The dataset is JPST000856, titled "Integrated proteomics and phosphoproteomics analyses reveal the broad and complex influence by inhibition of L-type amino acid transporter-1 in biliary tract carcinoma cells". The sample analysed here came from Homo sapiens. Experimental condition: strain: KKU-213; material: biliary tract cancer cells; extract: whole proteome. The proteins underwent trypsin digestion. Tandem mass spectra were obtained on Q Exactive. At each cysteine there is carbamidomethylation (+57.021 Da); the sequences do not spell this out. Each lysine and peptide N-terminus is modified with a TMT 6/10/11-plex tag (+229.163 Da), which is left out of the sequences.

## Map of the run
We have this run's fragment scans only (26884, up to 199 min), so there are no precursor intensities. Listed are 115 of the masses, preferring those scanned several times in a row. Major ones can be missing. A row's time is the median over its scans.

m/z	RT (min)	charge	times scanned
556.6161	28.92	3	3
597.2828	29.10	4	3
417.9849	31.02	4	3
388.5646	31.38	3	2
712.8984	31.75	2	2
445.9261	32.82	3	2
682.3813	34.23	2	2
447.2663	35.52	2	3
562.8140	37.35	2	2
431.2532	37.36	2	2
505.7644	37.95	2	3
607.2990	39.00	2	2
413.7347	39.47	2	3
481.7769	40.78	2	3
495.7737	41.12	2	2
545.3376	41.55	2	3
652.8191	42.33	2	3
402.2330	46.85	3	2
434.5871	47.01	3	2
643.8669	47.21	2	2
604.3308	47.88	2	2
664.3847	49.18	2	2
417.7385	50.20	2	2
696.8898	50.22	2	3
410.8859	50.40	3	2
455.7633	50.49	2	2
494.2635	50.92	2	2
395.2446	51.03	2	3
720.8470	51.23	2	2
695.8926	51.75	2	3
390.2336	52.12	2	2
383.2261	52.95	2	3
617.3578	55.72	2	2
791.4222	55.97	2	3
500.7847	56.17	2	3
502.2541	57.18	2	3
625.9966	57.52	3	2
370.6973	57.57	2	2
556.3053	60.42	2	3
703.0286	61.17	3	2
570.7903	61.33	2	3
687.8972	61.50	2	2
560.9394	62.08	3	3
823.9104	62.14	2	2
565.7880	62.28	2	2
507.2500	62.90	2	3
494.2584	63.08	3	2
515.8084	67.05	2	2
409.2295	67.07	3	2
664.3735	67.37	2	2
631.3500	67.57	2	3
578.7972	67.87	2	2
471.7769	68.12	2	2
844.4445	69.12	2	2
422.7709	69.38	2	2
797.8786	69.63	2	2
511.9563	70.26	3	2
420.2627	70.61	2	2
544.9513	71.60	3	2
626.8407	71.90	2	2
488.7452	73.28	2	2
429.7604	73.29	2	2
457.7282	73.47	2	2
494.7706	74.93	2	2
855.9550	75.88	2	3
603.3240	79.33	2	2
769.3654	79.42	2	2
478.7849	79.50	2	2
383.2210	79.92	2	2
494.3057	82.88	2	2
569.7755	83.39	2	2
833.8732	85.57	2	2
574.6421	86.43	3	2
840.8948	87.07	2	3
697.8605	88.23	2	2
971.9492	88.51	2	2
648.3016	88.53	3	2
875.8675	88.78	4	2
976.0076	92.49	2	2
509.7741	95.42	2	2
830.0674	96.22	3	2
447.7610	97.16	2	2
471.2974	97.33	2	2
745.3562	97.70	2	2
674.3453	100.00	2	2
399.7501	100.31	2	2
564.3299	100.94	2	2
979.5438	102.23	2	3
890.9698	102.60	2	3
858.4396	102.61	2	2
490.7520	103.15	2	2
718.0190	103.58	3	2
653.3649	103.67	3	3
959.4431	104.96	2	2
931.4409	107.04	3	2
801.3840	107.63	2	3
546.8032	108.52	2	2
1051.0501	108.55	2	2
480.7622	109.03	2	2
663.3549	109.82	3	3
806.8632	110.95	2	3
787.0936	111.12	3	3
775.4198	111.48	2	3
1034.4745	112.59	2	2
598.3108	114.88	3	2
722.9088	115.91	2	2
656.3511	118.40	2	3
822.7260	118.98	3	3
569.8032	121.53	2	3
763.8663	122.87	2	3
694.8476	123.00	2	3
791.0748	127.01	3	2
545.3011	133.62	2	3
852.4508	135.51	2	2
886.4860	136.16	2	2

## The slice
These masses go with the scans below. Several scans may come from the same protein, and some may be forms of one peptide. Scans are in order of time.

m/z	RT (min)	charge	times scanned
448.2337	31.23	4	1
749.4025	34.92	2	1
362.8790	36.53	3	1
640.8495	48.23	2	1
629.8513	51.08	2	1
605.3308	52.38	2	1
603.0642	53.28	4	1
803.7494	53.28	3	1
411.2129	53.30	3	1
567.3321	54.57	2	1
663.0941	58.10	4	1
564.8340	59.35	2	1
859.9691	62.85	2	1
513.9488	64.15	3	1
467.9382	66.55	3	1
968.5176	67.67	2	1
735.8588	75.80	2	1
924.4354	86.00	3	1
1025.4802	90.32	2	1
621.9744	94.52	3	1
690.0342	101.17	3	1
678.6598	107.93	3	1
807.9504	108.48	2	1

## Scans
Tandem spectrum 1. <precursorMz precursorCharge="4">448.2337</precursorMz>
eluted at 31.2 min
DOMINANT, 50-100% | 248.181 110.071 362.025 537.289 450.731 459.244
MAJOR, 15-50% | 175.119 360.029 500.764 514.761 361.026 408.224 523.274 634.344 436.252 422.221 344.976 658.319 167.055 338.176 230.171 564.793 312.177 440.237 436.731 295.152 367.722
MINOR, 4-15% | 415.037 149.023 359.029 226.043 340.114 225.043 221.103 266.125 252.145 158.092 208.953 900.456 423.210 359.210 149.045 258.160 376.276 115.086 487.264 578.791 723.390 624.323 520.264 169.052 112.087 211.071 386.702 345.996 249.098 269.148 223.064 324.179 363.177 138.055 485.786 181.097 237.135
Best match: ERCPAGQQPPQHR
Conf.: confident, 99%
Source protein: Neurabin-2 (PPP1R9B, Q96SB3)
What each peak is: 175.119: y1 | 312.177: y2 | 440.237: y3 | 537.289: y4 | 269.148: y4++ | 634.344: y5 | 359.210: b1 | 258.160: b2++ | 338.176: b3++ | 386.702: b4++ | 422.221: b5++ | 900.456: b6 | 450.731: b6++ | 514.761: b7++ | 578.791: b8++ | 158.092: y1-NH3 | 295.152: y2-NH3 | 423.210: y3-NH3 | 520.264: y4-NH3 | 658.319: b3-NH3 | 363.177: internal-PQH | 110.071: immonium H | 112.087: immonium R-NH3 | 230.171: cleaved tag

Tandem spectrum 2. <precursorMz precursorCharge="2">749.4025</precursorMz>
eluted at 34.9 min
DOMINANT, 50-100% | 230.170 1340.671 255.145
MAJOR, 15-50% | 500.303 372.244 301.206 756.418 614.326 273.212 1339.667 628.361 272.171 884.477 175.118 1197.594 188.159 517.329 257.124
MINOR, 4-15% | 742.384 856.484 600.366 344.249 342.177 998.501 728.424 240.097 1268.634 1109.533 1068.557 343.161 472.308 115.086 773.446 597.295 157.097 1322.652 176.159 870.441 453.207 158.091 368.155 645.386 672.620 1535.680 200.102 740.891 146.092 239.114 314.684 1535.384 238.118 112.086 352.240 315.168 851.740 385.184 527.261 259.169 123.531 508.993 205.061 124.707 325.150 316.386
Best match: AAQQQQPSASPR
Conf.: confident, 99%
Source protein: Protein polybromo-1 (PBRM1, Q86U86)
What each peak is: 175.118: y1 | 272.171: y2 | 614.326: y6 | 742.384: y7 | 870.441: y8 | 998.501: y9 | 1197.594: y11 | 301.206: b1 | 372.244: b2 | 500.303: b3 | 628.361: b4 | 756.418: b5 | 884.477: b6 | 1068.557: b8 | 158.091: y1-NH3 | 255.145: y2-NH3 | 342.177: y3-NH3 | 597.295: y6-NH3 | 1109.533: y10-NH3 | 273.212: a1 | 344.249: a2 | 472.308: a3 | 600.366: a4 | 728.424: a5 | 856.484: a6 | 740.891: precursor-NH3++ | 200.102: internal-AQ | 257.124: internal-QQ | 343.161: internal-PSAS | 385.184: internal-QQQ | 112.086: immonium R-NH3 | 230.170: cleaved tag

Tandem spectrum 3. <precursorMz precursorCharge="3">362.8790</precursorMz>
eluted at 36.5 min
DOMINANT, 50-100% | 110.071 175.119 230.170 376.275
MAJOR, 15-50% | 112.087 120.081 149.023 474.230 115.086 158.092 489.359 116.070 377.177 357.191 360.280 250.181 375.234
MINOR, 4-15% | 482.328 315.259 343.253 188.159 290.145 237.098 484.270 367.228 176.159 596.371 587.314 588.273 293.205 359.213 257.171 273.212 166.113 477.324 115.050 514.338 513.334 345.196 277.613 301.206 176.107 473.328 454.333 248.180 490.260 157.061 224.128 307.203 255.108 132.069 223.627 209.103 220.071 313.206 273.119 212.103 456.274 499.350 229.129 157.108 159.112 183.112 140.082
Best match: LRNPSDR
Conf.: confident, 99%
Source protein: Vesicle-associated membrane protein-associated protein A (VAPA, Q9P0L0)
What each peak is: 175.119: y1 | 290.145: y2 | 377.177: y3 | 474.230: y4 | 588.273: y5 | 343.253: b1 | 499.350: b2 | 250.181: b2++ | 307.203: b3++ | 157.108: y1-H2O | 158.092: y1-NH3 | 273.119: y2-NH3 | 482.328: b2-NH3 | 596.371: b3-NH3 | 315.259: a1 | 112.087: immonium R-NH3 | 230.170: cleaved tag

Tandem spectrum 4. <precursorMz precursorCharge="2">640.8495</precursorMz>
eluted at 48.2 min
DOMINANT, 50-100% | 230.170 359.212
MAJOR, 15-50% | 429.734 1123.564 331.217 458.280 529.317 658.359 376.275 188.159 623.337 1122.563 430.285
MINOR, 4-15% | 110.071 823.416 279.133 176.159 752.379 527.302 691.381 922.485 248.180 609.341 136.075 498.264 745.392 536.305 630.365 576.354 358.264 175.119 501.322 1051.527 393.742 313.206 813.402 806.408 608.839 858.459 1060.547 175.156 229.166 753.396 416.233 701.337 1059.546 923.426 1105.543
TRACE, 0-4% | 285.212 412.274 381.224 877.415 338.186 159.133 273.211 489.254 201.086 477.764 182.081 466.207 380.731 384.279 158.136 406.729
Best match: EVAESCK
Conf.: confident, 99%
Source protein: Isocitrate dehydrogenase [NAD] subunit alpha, mitochondrial (IDH3A, P50213)
What each peak is: 376.275: y1 | 536.305: y2 | 623.337: y3 | 752.379: y4 | 823.416: y5 | 922.485: y6 | 359.212: b1 | 458.280: b2 | 529.317: b3 | 658.359: b4 | 745.392: b5 | 358.264: y1-H2O | 331.217: a1 | 430.285: a2 | 501.322: a3 | 630.365: a4 | 230.170: cleaved tag

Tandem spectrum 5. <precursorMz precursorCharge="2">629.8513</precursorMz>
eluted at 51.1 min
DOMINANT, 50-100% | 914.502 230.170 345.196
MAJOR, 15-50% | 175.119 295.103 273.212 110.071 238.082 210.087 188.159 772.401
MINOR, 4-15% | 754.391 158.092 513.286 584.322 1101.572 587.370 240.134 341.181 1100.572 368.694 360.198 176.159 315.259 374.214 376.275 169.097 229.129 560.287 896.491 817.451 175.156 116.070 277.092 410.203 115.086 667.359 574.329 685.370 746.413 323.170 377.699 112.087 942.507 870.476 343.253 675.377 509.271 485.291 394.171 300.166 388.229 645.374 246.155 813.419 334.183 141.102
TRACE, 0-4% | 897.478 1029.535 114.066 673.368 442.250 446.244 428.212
Best match: DPAATSVAAAR
Conf.: confident, 99%
Source protein: Ubiquitin-conjugating enzyme E2 C (UBE2C, O00762)
What each peak is: 175.119: y1 | 246.155: y2 | 388.229: y4 | 574.329: y6 | 675.377: y7 | 746.413: y8 | 817.451: y9 | 914.502: y10 | 345.196: b1 | 442.250: b2 | 513.286: b3 | 584.322: b4 | 685.370: b5 | 772.401: b6 | 942.507: b8 | 158.092: y1-NH3 | 229.129: y2-NH3 | 300.166: y3-NH3 | 896.491: y10-H2O | 897.478: y10-NH3 | 667.359: b5-H2O | 754.391: b6-H2O | 485.291: a3 | 141.102: internal-PA-CO | 169.097: internal-PA | 240.134: internal-PAA | 341.181: internal-PAAT | 428.212: internal-PAATS | 112.087: immonium R-NH3 | 230.170: cleaved tag

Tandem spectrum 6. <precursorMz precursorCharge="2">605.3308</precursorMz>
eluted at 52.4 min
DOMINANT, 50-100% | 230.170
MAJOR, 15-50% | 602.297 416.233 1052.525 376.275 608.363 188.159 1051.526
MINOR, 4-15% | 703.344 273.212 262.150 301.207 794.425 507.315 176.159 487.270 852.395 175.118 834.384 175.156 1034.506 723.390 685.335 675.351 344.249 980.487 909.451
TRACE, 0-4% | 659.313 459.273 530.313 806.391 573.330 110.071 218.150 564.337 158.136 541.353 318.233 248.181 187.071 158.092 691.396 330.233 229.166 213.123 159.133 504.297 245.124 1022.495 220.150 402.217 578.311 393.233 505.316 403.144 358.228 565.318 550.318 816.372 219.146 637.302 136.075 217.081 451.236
Best match: ADADTMK
Conf.: confident, 99%
Source protein: Matrix metalloproteinase-14 (MMP14, P50281)
What each peak is: 376.275: y1 | 507.315: y2 | 608.363: y3 | 723.390: y4 | 794.425: y5 | 909.451: y6 | 301.207: b1 | 416.233: b2 | 487.270: b3 | 602.297: b4 | 703.344: b5 | 834.384: b6 | 685.335: b5-H2O | 816.372: b6-H2O | 273.212: a1 | 459.273: a3 | 675.351: a5 | 806.391: a6 | 187.071: internal-DA | 217.081: internal-DT | 403.144: internal-DADT | 230.170: cleaved tag

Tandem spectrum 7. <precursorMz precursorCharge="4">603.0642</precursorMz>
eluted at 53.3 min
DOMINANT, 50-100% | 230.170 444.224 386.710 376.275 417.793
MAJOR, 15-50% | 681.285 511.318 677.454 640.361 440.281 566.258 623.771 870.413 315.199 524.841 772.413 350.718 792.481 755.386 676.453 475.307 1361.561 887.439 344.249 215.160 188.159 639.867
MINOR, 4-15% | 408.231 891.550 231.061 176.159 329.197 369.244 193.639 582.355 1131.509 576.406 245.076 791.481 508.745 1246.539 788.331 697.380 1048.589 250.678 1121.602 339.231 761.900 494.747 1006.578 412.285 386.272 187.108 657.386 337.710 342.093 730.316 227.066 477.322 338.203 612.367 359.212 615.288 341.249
Best match: RAAEDDEDDDVDTKK
Conf.: confident, 98%
Source protein: Prothymosin alpha (PTMA, P06454)
What each peak is: 376.275: y1 | 417.793: y3++ | 475.307: y4++ | 524.841: y5++ | 582.355: y6++ | 639.867: y7++ | 697.380: y8++ | 761.900: y9++ | 386.272: b1 | 193.639: b1++ | 657.386: b4 | 329.197: b4++ | 772.413: b5 | 386.710: b5++ | 887.439: b6 | 444.224: b6++ | 508.745: b7++ | 1131.509: b8 | 566.258: b8++ | 1246.539: b9 | 623.771: b9++ | 1361.561: b10 | 681.285: b10++ | 788.331: b12++ | 440.281: b2-NH3 | 511.318: b3-NH3 | 640.361: b4-NH3 | 755.386: b5-NH3 | 870.413: b6-NH3 | 227.066: internal-ED-H2O | 231.061: internal-DD | 245.076: internal-ED | 230.170: cleaved tag

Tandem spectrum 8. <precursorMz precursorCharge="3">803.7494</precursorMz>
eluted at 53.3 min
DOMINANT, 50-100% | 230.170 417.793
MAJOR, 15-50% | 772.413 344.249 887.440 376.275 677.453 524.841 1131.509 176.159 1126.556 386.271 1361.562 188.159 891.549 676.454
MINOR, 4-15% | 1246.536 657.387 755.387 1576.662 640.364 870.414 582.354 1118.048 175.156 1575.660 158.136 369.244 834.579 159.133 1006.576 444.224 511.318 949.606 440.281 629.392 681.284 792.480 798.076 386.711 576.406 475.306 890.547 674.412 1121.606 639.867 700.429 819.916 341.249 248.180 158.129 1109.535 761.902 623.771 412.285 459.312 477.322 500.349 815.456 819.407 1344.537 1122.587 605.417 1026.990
Same neutral mass as scan 7, at another charge and at about the same time. The peaks in common include that scan's b10++, y1, y3++, y4++, y5++, y6++, y7++ and y9++.
Best match: RAAEDDEDDDVDTKK
Conf.: confident, 98%
Source protein: Prothymosin alpha (PTMA, P06454)
What each peak is: 376.275: y1 | 834.579: y3 | 417.793: y3++ | 949.606: y4 | 475.306: y4++ | 524.841: y5++ | 582.354: y6++ | 639.867: y7++ | 761.902: y9++ | 819.407: y10++ | 386.271: b1 | 657.387: b4 | 772.413: b5 | 386.711: b5++ | 887.440: b6 | 444.224: b6++ | 1131.509: b8 | 1246.536: b9 | 623.771: b9++ | 1361.562: b10 | 681.284: b10++ | 1575.660: b12 | 440.281: b2-NH3 | 511.318: b3-NH3 | 640.364: b4-NH3 | 755.387: b5-NH3 | 870.414: b6-NH3 | 1344.537: b10-NH3 | 500.349: a3 | 629.392: a4 | 798.076: precursor-NH3+++ | 459.312: internal-TK | 230.170: cleaved tag | 819.916: y10++ isotope | 1576.662: b12 isotope

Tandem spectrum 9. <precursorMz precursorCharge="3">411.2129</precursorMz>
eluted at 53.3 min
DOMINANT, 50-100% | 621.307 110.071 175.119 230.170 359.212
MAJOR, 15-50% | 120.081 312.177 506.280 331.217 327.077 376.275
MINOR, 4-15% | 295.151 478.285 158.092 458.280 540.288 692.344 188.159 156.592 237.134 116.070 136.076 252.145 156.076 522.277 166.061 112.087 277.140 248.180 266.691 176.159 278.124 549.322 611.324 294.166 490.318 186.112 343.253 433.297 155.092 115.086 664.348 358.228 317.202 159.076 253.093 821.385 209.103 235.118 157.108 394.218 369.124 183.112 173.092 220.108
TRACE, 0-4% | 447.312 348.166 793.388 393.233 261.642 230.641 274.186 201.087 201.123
Best match: EFN(deam)AEVHR
Conf.: confident, 99%
Source protein: Large ribosomal subunit protein uL18 (RPL5, P46777)
What each peak is: 175.119: y1 | 312.177: y2 | 156.592: y2++ | 540.288: y4 | 611.324: y5 | 359.212: b1 | 506.280: b2 | 621.307: b3 | 692.344: b4 | 821.385: b5 | 157.108: y1-H2O | 158.092: y1-NH3 | 294.166: y2-H2O | 295.151: y2-NH3 | 393.233: y3-H2O | 394.218: y3-NH3 | 522.277: y4-H2O | 261.642: y4-H2O++ | 331.217: a1 | 478.285: a2 | 664.348: a4 | 793.388: a5 | 173.092: internal-AE-CO | 201.087: internal-AE | 237.134: internal-VH | 110.071: immonium H | 112.087: immonium R-NH3 | 120.081: immonium F | 230.170: cleaved tag

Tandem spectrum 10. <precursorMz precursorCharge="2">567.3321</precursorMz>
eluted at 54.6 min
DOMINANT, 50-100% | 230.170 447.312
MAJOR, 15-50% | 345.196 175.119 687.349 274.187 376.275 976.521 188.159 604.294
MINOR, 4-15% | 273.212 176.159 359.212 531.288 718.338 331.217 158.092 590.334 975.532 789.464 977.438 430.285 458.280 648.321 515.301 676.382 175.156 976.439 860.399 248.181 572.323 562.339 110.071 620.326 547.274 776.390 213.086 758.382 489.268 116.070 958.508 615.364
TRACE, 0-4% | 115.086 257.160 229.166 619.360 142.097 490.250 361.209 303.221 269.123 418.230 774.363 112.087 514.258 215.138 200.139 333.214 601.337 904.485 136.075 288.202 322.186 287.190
Best match: DLGGN(deam)AK
Conf.: confident, 99%
Source protein: Isocitrate dehydrogenase [NAD] subunit alpha, mitochondrial (IDH3A, P50213)
What each peak is: 376.275: y1 | 447.312: y2 | 562.339: y3 | 619.360: y4 | 676.382: y5 | 789.464: y6 | 345.196: b1 | 458.280: b2 | 515.301: b3 | 572.323: b4 | 687.349: b5 | 758.382: b6 | 430.285: a2 | 230.170: cleaved tag

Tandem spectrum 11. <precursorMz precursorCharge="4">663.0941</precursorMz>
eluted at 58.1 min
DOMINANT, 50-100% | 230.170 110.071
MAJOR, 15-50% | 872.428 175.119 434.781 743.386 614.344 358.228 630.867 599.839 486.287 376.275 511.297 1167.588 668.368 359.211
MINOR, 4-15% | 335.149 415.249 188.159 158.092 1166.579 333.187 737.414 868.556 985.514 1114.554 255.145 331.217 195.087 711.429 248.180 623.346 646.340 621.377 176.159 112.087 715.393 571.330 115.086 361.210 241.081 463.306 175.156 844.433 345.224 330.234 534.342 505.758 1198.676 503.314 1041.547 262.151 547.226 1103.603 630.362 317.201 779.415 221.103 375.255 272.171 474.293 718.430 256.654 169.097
Best match: QQQEELEAEHGTGDKPAAPR
Conf.: confident, 99%
Source protein: Bystin (BYSL, Q13895)
What each peak is: 175.119: y1 | 272.171: y2 | 511.297: y5 | 868.556: y6 | 434.781: y6++ | 571.330: y9++ | 1198.676: y10 | 599.839: y10++ | 668.368: y11++ | 358.228: b1 | 486.287: b2 | 614.344: b3 | 743.386: b4 | 872.428: b5 | 985.514: b6 | 1114.554: b7 | 158.092: y1-NH3 | 255.145: y2-NH3 | 1167.588: b8-H2O | 330.234: a1 | 715.393: a4 | 844.433: a5 | 169.097: internal-PA | 195.087: internal-HG | 110.071: immonium H | 112.087: immonium R-NH3 | 230.170: cleaved tag

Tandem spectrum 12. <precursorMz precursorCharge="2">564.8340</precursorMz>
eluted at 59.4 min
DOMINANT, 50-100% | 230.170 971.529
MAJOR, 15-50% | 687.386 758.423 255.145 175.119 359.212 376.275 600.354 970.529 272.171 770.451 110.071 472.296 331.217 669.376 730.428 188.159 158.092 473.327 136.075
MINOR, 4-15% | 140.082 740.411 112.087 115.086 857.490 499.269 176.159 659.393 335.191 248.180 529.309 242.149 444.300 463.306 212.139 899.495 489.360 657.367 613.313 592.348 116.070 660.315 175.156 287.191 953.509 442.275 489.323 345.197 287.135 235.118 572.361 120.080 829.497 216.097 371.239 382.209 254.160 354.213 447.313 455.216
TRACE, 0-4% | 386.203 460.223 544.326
Best match: ELQSAVPR
Conf.: confident, 99%
Source protein: Bystin (BYSL, Q13895)
What each peak is: 175.119: y1 | 272.171: y2 | 371.239: y3 | 442.275: y4 | 529.309: y5 | 657.367: y6 | 770.451: y7 | 359.212: b1 | 472.296: b2 | 600.354: b3 | 687.386: b4 | 758.423: b5 | 857.490: b6 | 158.092: y1-NH3 | 254.160: y2-H2O | 255.145: y2-NH3 | 354.213: y3-NH3 | 669.376: b4-H2O | 740.411: b5-H2O | 331.217: a1 | 444.300: a2 | 572.361: a3 | 659.393: a4 | 730.428: a5 | 829.497: a6 | 216.097: internal-QS | 242.149: internal-LQ | 287.135: internal-QSA | 386.203: internal-QSAV | 112.087: immonium R-NH3 | 230.170: cleaved tag

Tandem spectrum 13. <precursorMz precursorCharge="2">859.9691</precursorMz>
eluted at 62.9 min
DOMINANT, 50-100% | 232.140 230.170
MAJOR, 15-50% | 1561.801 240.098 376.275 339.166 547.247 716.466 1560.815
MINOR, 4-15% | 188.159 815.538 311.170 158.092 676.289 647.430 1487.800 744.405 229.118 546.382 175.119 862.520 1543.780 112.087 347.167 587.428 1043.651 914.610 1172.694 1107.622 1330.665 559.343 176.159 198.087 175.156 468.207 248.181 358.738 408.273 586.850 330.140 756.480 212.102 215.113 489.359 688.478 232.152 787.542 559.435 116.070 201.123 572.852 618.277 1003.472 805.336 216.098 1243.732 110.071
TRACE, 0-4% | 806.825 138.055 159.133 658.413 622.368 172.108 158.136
Best match: KEVVEEAEN(deam)GR
Conf.: confident, 99%
Source protein: Prothymosin alpha (PTMA, P06454)
What each peak is: 175.119: y1 | 232.140: y2 | 347.167: y3 | 547.247: y5 | 676.289: y6 | 805.336: y7 | 1003.472: y9 | 587.428: b1 | 716.466: b2 | 815.538: b3 | 914.610: b4 | 1043.651: b5 | 1172.694: b6 | 586.850: b6++ | 1243.732: b7 | 622.368: b7++ | 1487.800: b9 | 744.405: b9++ | 158.092: y1-NH3 | 215.113: y2-NH3 | 330.140: y3-NH3 | 559.435: a1 | 688.478: a2 | 787.542: a3 | 201.123: internal-EV-CO | 229.118: internal-EV | 112.087: immonium R-NH3 | 230.170: cleaved tag

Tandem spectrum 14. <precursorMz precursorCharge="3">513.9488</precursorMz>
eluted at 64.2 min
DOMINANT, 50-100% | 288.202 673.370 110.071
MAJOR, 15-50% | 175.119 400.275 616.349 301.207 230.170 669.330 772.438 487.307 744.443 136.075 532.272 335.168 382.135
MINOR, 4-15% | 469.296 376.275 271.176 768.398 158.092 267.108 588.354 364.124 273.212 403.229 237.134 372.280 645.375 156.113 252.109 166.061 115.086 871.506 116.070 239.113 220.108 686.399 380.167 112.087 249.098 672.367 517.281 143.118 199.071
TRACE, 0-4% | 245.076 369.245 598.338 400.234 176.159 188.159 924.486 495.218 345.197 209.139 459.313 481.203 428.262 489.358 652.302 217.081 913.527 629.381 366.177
Best match: AVSEGVVHEDLR
Conf.: confident, 99%
Source protein: Nucleolar protein 56 (NOP56, O00567)
What each peak is: 175.119: y1 | 288.202: y2 | 403.229: y3 | 532.272: y4 | 669.330: y5 | 335.168: y5++ | 768.398: y6 | 924.486: y8 | 301.207: b1 | 400.275: b2 | 487.307: b3 | 616.349: b4 | 673.370: b5 | 772.438: b6 | 871.506: b7 | 158.092: y1-NH3 | 271.176: y2-NH3 | 652.302: y5-NH3 | 469.296: b3-H2O | 598.338: b4-H2O | 273.212: a1 | 372.280: a2 | 459.313: a3 | 588.354: a4 | 645.375: a5 | 744.443: a6 | 199.071: internal-SE-H2O | 209.139: internal-VH-CO | 217.081: internal-SE | 237.134: internal-VH | 239.113: internal-HE-CO | 245.076: internal-ED | 249.098: internal-HE-H2O | 267.108: internal-HE | 364.124: internal-HED-H2O | 366.177: internal-VHE | 382.135: internal-HED | 481.203: internal-VHED | 495.218: internal-HEDL | 110.071: immonium H | 112.087: immonium R-NH3 | 230.170: cleaved tag

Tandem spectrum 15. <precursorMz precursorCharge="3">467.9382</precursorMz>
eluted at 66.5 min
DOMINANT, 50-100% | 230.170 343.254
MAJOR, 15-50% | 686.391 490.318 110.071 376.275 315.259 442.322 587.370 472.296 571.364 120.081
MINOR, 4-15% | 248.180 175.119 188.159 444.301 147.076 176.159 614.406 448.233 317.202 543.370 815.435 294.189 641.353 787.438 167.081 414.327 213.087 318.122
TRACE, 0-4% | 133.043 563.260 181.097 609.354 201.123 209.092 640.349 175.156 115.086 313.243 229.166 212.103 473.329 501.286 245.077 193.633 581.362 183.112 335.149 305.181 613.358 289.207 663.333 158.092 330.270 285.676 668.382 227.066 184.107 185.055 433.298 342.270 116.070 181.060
Best match: IVEDEPNK
Conf.: confident, 99%
Source protein: Exportin-2 (CSE1L, P55060)
What each peak is: 376.275: y1 | 490.318: y2 | 587.370: y3 | 294.189: y3++ | 343.254: b1 | 442.322: b2 | 571.364: b3 | 686.391: b4 | 815.435: b5 | 285.676: y3-NH3++ | 668.382: b4-H2O | 315.259: a1 | 414.327: a2 | 543.370: a3 | 787.438: a5 | 184.107: internal-PN-CO | 212.103: internal-PN | 227.066: internal-ED-H2O | 245.077: internal-ED | 230.170: cleaved tag

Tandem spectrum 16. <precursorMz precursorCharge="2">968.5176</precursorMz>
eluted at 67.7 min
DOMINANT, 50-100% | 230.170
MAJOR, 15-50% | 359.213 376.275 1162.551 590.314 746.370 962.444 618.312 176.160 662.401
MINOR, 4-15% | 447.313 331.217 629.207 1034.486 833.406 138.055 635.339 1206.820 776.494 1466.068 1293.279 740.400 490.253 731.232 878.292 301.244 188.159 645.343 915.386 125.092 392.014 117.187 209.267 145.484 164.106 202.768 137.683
Best match: EMQQSEAQINTAK
Conf.: confident, 99%
Source protein: Probable ATP-dependent RNA helicase DDX27 (DDX27, Q96GQ7)
What each peak is: 376.275: y1 | 447.313: y2 | 662.401: y4 | 359.213: b1 | 490.253: b2 | 618.312: b3 | 746.370: b4 | 833.406: b5 | 962.444: b6 | 331.217: a1 | 590.314: a3 | 230.170: cleaved tag

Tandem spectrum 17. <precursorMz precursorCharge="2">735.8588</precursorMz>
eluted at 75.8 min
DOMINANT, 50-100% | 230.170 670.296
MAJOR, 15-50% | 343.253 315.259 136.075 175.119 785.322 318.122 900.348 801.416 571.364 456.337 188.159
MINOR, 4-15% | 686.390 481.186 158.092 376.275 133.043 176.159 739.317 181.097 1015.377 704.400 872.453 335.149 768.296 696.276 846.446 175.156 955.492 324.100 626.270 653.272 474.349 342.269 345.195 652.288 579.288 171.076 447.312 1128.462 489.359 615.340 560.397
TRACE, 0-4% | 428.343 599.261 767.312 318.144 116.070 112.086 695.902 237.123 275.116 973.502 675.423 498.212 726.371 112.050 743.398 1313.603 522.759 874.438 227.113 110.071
Best match: IIN(deam)DN(deam)ATYCR
Conf.: confident, 99%
Source protein: Nucleolar protein 56 (NOP56, O00567)
What each peak is: 175.119: y1 | 335.149: y2 | 498.212: y3 | 599.261: y4 | 670.296: y5 | 785.322: y6 | 900.348: y7 | 1015.377: y8 | 1128.462: y9 | 343.253: b1 | 456.337: b2 | 571.364: b3 | 686.390: b4 | 801.416: b5 | 872.453: b6 | 973.502: b7 | 158.092: y1-NH3 | 318.122: y2-NH3 | 481.186: y3-NH3 | 652.288: y5-H2O | 653.272: y5-NH3 | 767.312: y6-H2O | 768.296: y6-NH3 | 955.492: b7-H2O | 315.259: a1 | 428.343: a2 | 324.100: internal-YC | 112.086: immonium R-NH3 | 133.043: immonium C(cam) | 136.075: immonium Y | 230.170: cleaved tag

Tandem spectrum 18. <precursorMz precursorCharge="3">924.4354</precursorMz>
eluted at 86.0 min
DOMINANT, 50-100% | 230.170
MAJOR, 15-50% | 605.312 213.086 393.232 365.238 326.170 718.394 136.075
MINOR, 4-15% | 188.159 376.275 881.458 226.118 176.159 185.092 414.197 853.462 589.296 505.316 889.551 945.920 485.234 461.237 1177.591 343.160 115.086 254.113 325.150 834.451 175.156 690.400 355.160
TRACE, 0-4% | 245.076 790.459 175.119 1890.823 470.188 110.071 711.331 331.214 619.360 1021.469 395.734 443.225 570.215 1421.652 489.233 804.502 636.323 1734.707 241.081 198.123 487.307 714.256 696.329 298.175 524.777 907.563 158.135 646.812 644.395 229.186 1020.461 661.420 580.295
Best match: YPDLYPQEDEDEEEEREK
Conf.: confident, 99%
Source protein: Mitochondrial intermembrane space import and assembly protein 40 (CHCHD4, Q8N4Q1)
What each peak is: 376.275: y1 | 505.316: y2 | 661.420: y3 | 331.214: y3++ | 790.459: y4 | 395.734: y4++ | 524.777: y6++ | 1177.591: y7 | 589.296: y7++ | 646.812: y8++ | 1421.652: y9 | 711.331: y9++ | 1890.823: y13 | 945.920: y13++ | 393.232: b1 | 605.312: b3 | 718.394: b4 | 881.458: b5 | 487.307: y2-H2O | 644.395: y3-NH3 | 580.295: y7-H2O++ | 365.238: a1 | 690.400: a4 | 853.462: a5 | 185.092: internal-PD-CO | 198.123: internal-PQ-CO | 213.086: internal-PD | 226.118: internal-PQ | 245.076: internal-ED | 326.170: internal-PDL | 355.160: internal-PQE | 470.188: internal-PQED | 489.233: internal-PDLY | 714.256: internal-PQEDED | 136.075: immonium Y | 230.170: cleaved tag

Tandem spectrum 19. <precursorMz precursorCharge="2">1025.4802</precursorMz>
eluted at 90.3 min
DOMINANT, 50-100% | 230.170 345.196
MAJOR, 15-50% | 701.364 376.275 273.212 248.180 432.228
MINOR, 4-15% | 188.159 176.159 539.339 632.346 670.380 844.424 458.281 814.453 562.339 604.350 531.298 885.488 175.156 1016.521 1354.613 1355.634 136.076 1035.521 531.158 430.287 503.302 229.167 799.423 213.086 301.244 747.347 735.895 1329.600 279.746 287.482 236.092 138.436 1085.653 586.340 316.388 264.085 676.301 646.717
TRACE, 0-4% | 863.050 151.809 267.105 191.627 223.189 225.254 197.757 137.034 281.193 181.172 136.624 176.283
Best match: N(deam)SVTPDM(ox)MEEMYK
Conf.: possible, 50%
Other candidates: N(deam)SVTPDMM(ox)EEMYK (possible, 45%)
Source protein: Large ribosomal subunit protein uL18 (RPL5, P46777)
What each peak is for the first candidate: 376.275: y1 | 539.339: y2 | 670.380: y3 | 799.423: y4 | 345.196: b1 | 432.228: b2 | 531.298: b3 | 632.346: b4 | 844.424: b6 | 1354.613: y9-CH4SO | 503.302: a3 | 604.350: a4 | 136.076: immonium Y | 230.170: cleaved tag

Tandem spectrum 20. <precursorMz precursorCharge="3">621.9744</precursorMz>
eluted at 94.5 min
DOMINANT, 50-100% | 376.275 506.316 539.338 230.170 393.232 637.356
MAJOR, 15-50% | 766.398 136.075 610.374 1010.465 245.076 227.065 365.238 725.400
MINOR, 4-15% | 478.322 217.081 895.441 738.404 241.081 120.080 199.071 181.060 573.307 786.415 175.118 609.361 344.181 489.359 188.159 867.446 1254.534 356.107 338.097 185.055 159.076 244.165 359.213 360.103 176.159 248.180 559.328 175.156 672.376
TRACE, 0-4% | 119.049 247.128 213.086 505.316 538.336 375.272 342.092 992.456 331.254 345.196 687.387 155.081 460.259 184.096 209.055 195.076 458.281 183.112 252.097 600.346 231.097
Best match: YLMEEDEDAYK
Conf.: confident, 99%
Source protein: Large ribosomal subunit protein uL18 (RPL5, P46777)
What each peak is: 376.275: y1 | 539.338: y2 | 610.374: y3 | 725.400: y4 | 393.232: b1 | 506.316: b2 | 637.356: b3 | 766.398: b4 | 895.441: b5 | 1010.465: b6 | 1254.534: b8 | 992.456: b6-H2O | 365.238: a1 | 478.322: a2 | 609.361: a3 | 738.404: a4 | 867.446: a5 | 217.081: internal-ED-CO | 227.065: internal-ED-H2O | 245.076: internal-ED | 342.092: internal-DED-H2O | 360.103: internal-DED | 136.075: immonium Y | 230.170: cleaved tag

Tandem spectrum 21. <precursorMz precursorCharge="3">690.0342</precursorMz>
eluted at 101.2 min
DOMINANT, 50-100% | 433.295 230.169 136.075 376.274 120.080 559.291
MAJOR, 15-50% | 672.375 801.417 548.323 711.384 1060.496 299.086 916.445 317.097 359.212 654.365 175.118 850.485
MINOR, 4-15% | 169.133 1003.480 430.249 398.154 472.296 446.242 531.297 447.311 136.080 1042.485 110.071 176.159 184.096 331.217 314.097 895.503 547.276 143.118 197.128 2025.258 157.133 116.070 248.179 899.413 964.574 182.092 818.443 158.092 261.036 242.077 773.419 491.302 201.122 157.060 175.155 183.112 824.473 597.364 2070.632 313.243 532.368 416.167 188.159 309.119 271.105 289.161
Best match: EAELEN(deam)SGLALYDGK
Conf.: confident, 99%
Source protein: Zinc finger CCHC domain-containing protein 8 (ZCCHC8, Q6NZY4)
What each peak is: 376.274: y1 | 433.295: y2 | 548.323: y3 | 711.384: y4 | 824.473: y5 | 895.503: y6 | 359.212: b1 | 430.249: b2 | 559.291: b3 | 672.375: b4 | 801.417: b5 | 916.445: b6 | 1003.480: b7 | 1060.496: b8 | 654.365: b4-H2O | 899.413: b6-NH3 | 1042.485: b8-H2O | 331.217: a1 | 531.297: a3 | 773.419: a5 | 136.075: immonium Y | 230.169: cleaved tag

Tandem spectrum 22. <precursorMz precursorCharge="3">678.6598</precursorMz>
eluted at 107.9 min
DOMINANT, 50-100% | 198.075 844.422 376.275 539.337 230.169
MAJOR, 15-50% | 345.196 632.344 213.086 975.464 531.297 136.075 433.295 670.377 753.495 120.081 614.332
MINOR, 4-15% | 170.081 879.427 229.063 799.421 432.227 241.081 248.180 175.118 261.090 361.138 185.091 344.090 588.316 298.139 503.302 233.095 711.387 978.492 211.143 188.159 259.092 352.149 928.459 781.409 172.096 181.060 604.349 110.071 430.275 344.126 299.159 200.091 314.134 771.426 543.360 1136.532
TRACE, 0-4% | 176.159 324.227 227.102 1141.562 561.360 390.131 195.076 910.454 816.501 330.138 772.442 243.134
Best match: N(deam)SVTPDMMEEMYK
Conf.: confident, 99%
Source protein: Large ribosomal subunit protein uL18 (RPL5, P46777)
What each peak is: 376.275: y1 | 539.337: y2 | 670.377: y3 | 799.421: y4 | 928.459: y5 | 345.196: b1 | 432.227: b2 | 531.297: b3 | 632.344: b4 | 844.422: b6 | 975.464: b7 | 781.409: y4-H2O | 910.454: y5-H2O | 614.332: b4-H2O | 711.387: b5-H2O | 503.302: a3 | 604.349: a4 | 185.091: internal-PD-CO | 213.086: internal-PD | 233.095: internal-ME-CO | 241.081: internal-EE-H2O | 259.092: internal-EE | 261.090: internal-ME | 314.134: internal-TPD | 344.126: internal-PDM | 390.131: internal-MEE | 136.075: immonium Y | 230.169: cleaved tag

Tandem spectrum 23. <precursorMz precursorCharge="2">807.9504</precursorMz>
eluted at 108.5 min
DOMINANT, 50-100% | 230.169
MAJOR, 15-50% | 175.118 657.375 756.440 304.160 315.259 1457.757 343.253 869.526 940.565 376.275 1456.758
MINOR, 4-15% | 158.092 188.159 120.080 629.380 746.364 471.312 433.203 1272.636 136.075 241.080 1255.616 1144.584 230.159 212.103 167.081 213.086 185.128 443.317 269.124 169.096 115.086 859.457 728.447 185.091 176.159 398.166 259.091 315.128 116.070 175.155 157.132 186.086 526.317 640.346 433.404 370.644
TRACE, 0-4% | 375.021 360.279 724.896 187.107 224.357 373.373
Best match: LQGEVLALEEER
Conf.: confident, 99%
Source protein: Pleckstrin homology-like domain family B member 1 (PHLDB1, Q86UU1)
What each peak is: 175.118: y1 | 304.160: y2 | 433.203: y3 | 746.364: y6 | 859.457: y7 | 1144.584: y10 | 1272.636: y11 | 343.253: b1 | 471.312: b2 | 657.375: b4 | 756.440: b5 | 869.526: b6 | 940.565: b7 | 158.092: y1-NH3 | 1255.616: y11-NH3 | 640.346: b4-NH3 | 315.259: a1 | 443.317: a2 | 629.380: a4 | 728.447: a5 | 157.132: internal-LA-CO | 185.128: internal-LA | 186.086: internal-QG | 241.080: internal-EE-H2O | 259.091: internal-EE | 315.128: internal-QGE | 230.169: cleaved tag

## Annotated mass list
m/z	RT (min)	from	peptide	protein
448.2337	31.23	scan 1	ERCPAGQQPPQHR	PPP1R9B
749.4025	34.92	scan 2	AAQQQQPSASPR	PBRM1
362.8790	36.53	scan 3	LRNPSDR	VAPA
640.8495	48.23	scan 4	EVAESCK	IDH3A
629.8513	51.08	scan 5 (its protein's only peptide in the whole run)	DPAATSVAAAR	UBE2C (rests on one peptide)
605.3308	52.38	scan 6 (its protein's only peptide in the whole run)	ADADTMK	MMP14 (rests on one peptide)
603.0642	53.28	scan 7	RAAEDDEDDDVDTKK	PTMA
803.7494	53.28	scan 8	RAAEDDEDDDVDTKK	PTMA
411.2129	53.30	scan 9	EFN(deam)AEVHR	RPL5
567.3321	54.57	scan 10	DLGGN(deam)AK	IDH3A
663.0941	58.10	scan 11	QQQEELEAEHGTGDKPAAPR	BYSL
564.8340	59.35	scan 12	ELQSAVPR	BYSL
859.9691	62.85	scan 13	KEVVEEAEN(deam)GR	PTMA
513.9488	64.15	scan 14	AVSEGVVHEDLR	NOP56
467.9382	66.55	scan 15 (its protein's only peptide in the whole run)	IVEDEPNK	CSE1L (rests on one peptide)
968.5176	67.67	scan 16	EMQQSEAQINTAK	DDX27
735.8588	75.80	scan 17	IIN(deam)DN(deam)ATYCR	NOP56
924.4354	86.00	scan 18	YPDLYPQEDEDEEEEREK	CHCHD4
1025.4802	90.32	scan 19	N(deam)SVTPDM(ox)MEEMYK (site uncertain)	RPL5
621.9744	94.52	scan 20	YLMEEDEDAYK	RPL5
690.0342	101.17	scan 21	EAELEN(deam)SGLALYDGK	ZCCHC8
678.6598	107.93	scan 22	N(deam)SVTPDMMEEMYK	RPL5
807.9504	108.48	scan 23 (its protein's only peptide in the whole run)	LQGEVLALEEER	PHLDB1 (rests on one peptide)

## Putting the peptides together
- Scans 4 and 10: 2 peptides of Isocitrate dehydrogenase [NAD] subunit alpha, mitochondrial (IDH3A, P50213). These scans cover residues 217-223 and 344-350 of its 366 residues.
- Scans 7, 8 and 13: 2 peptides of Prothymosin alpha (PTMA, P06454). These scans cover residues 21-31 and 90-104 of its 111 residues.
- Scans 9, 19, 20 and 22: 3 peptides of Large ribosomal subunit protein uL18 (RPL5, P46777). These scans cover residues 189-196, 210-220 and 229-241 of its 297 residues.
- Scans 11 and 12: 2 peptides of Bystin (BYSL, Q13895). These scans cover residues 64-83 and 420-427 of its 437 residues.
- Scans 14 and 17: 2 peptides of Nucleolar protein 56 (NOP56, O00567). These scans cover residues 66-77 and 203-212 of its 594 residues.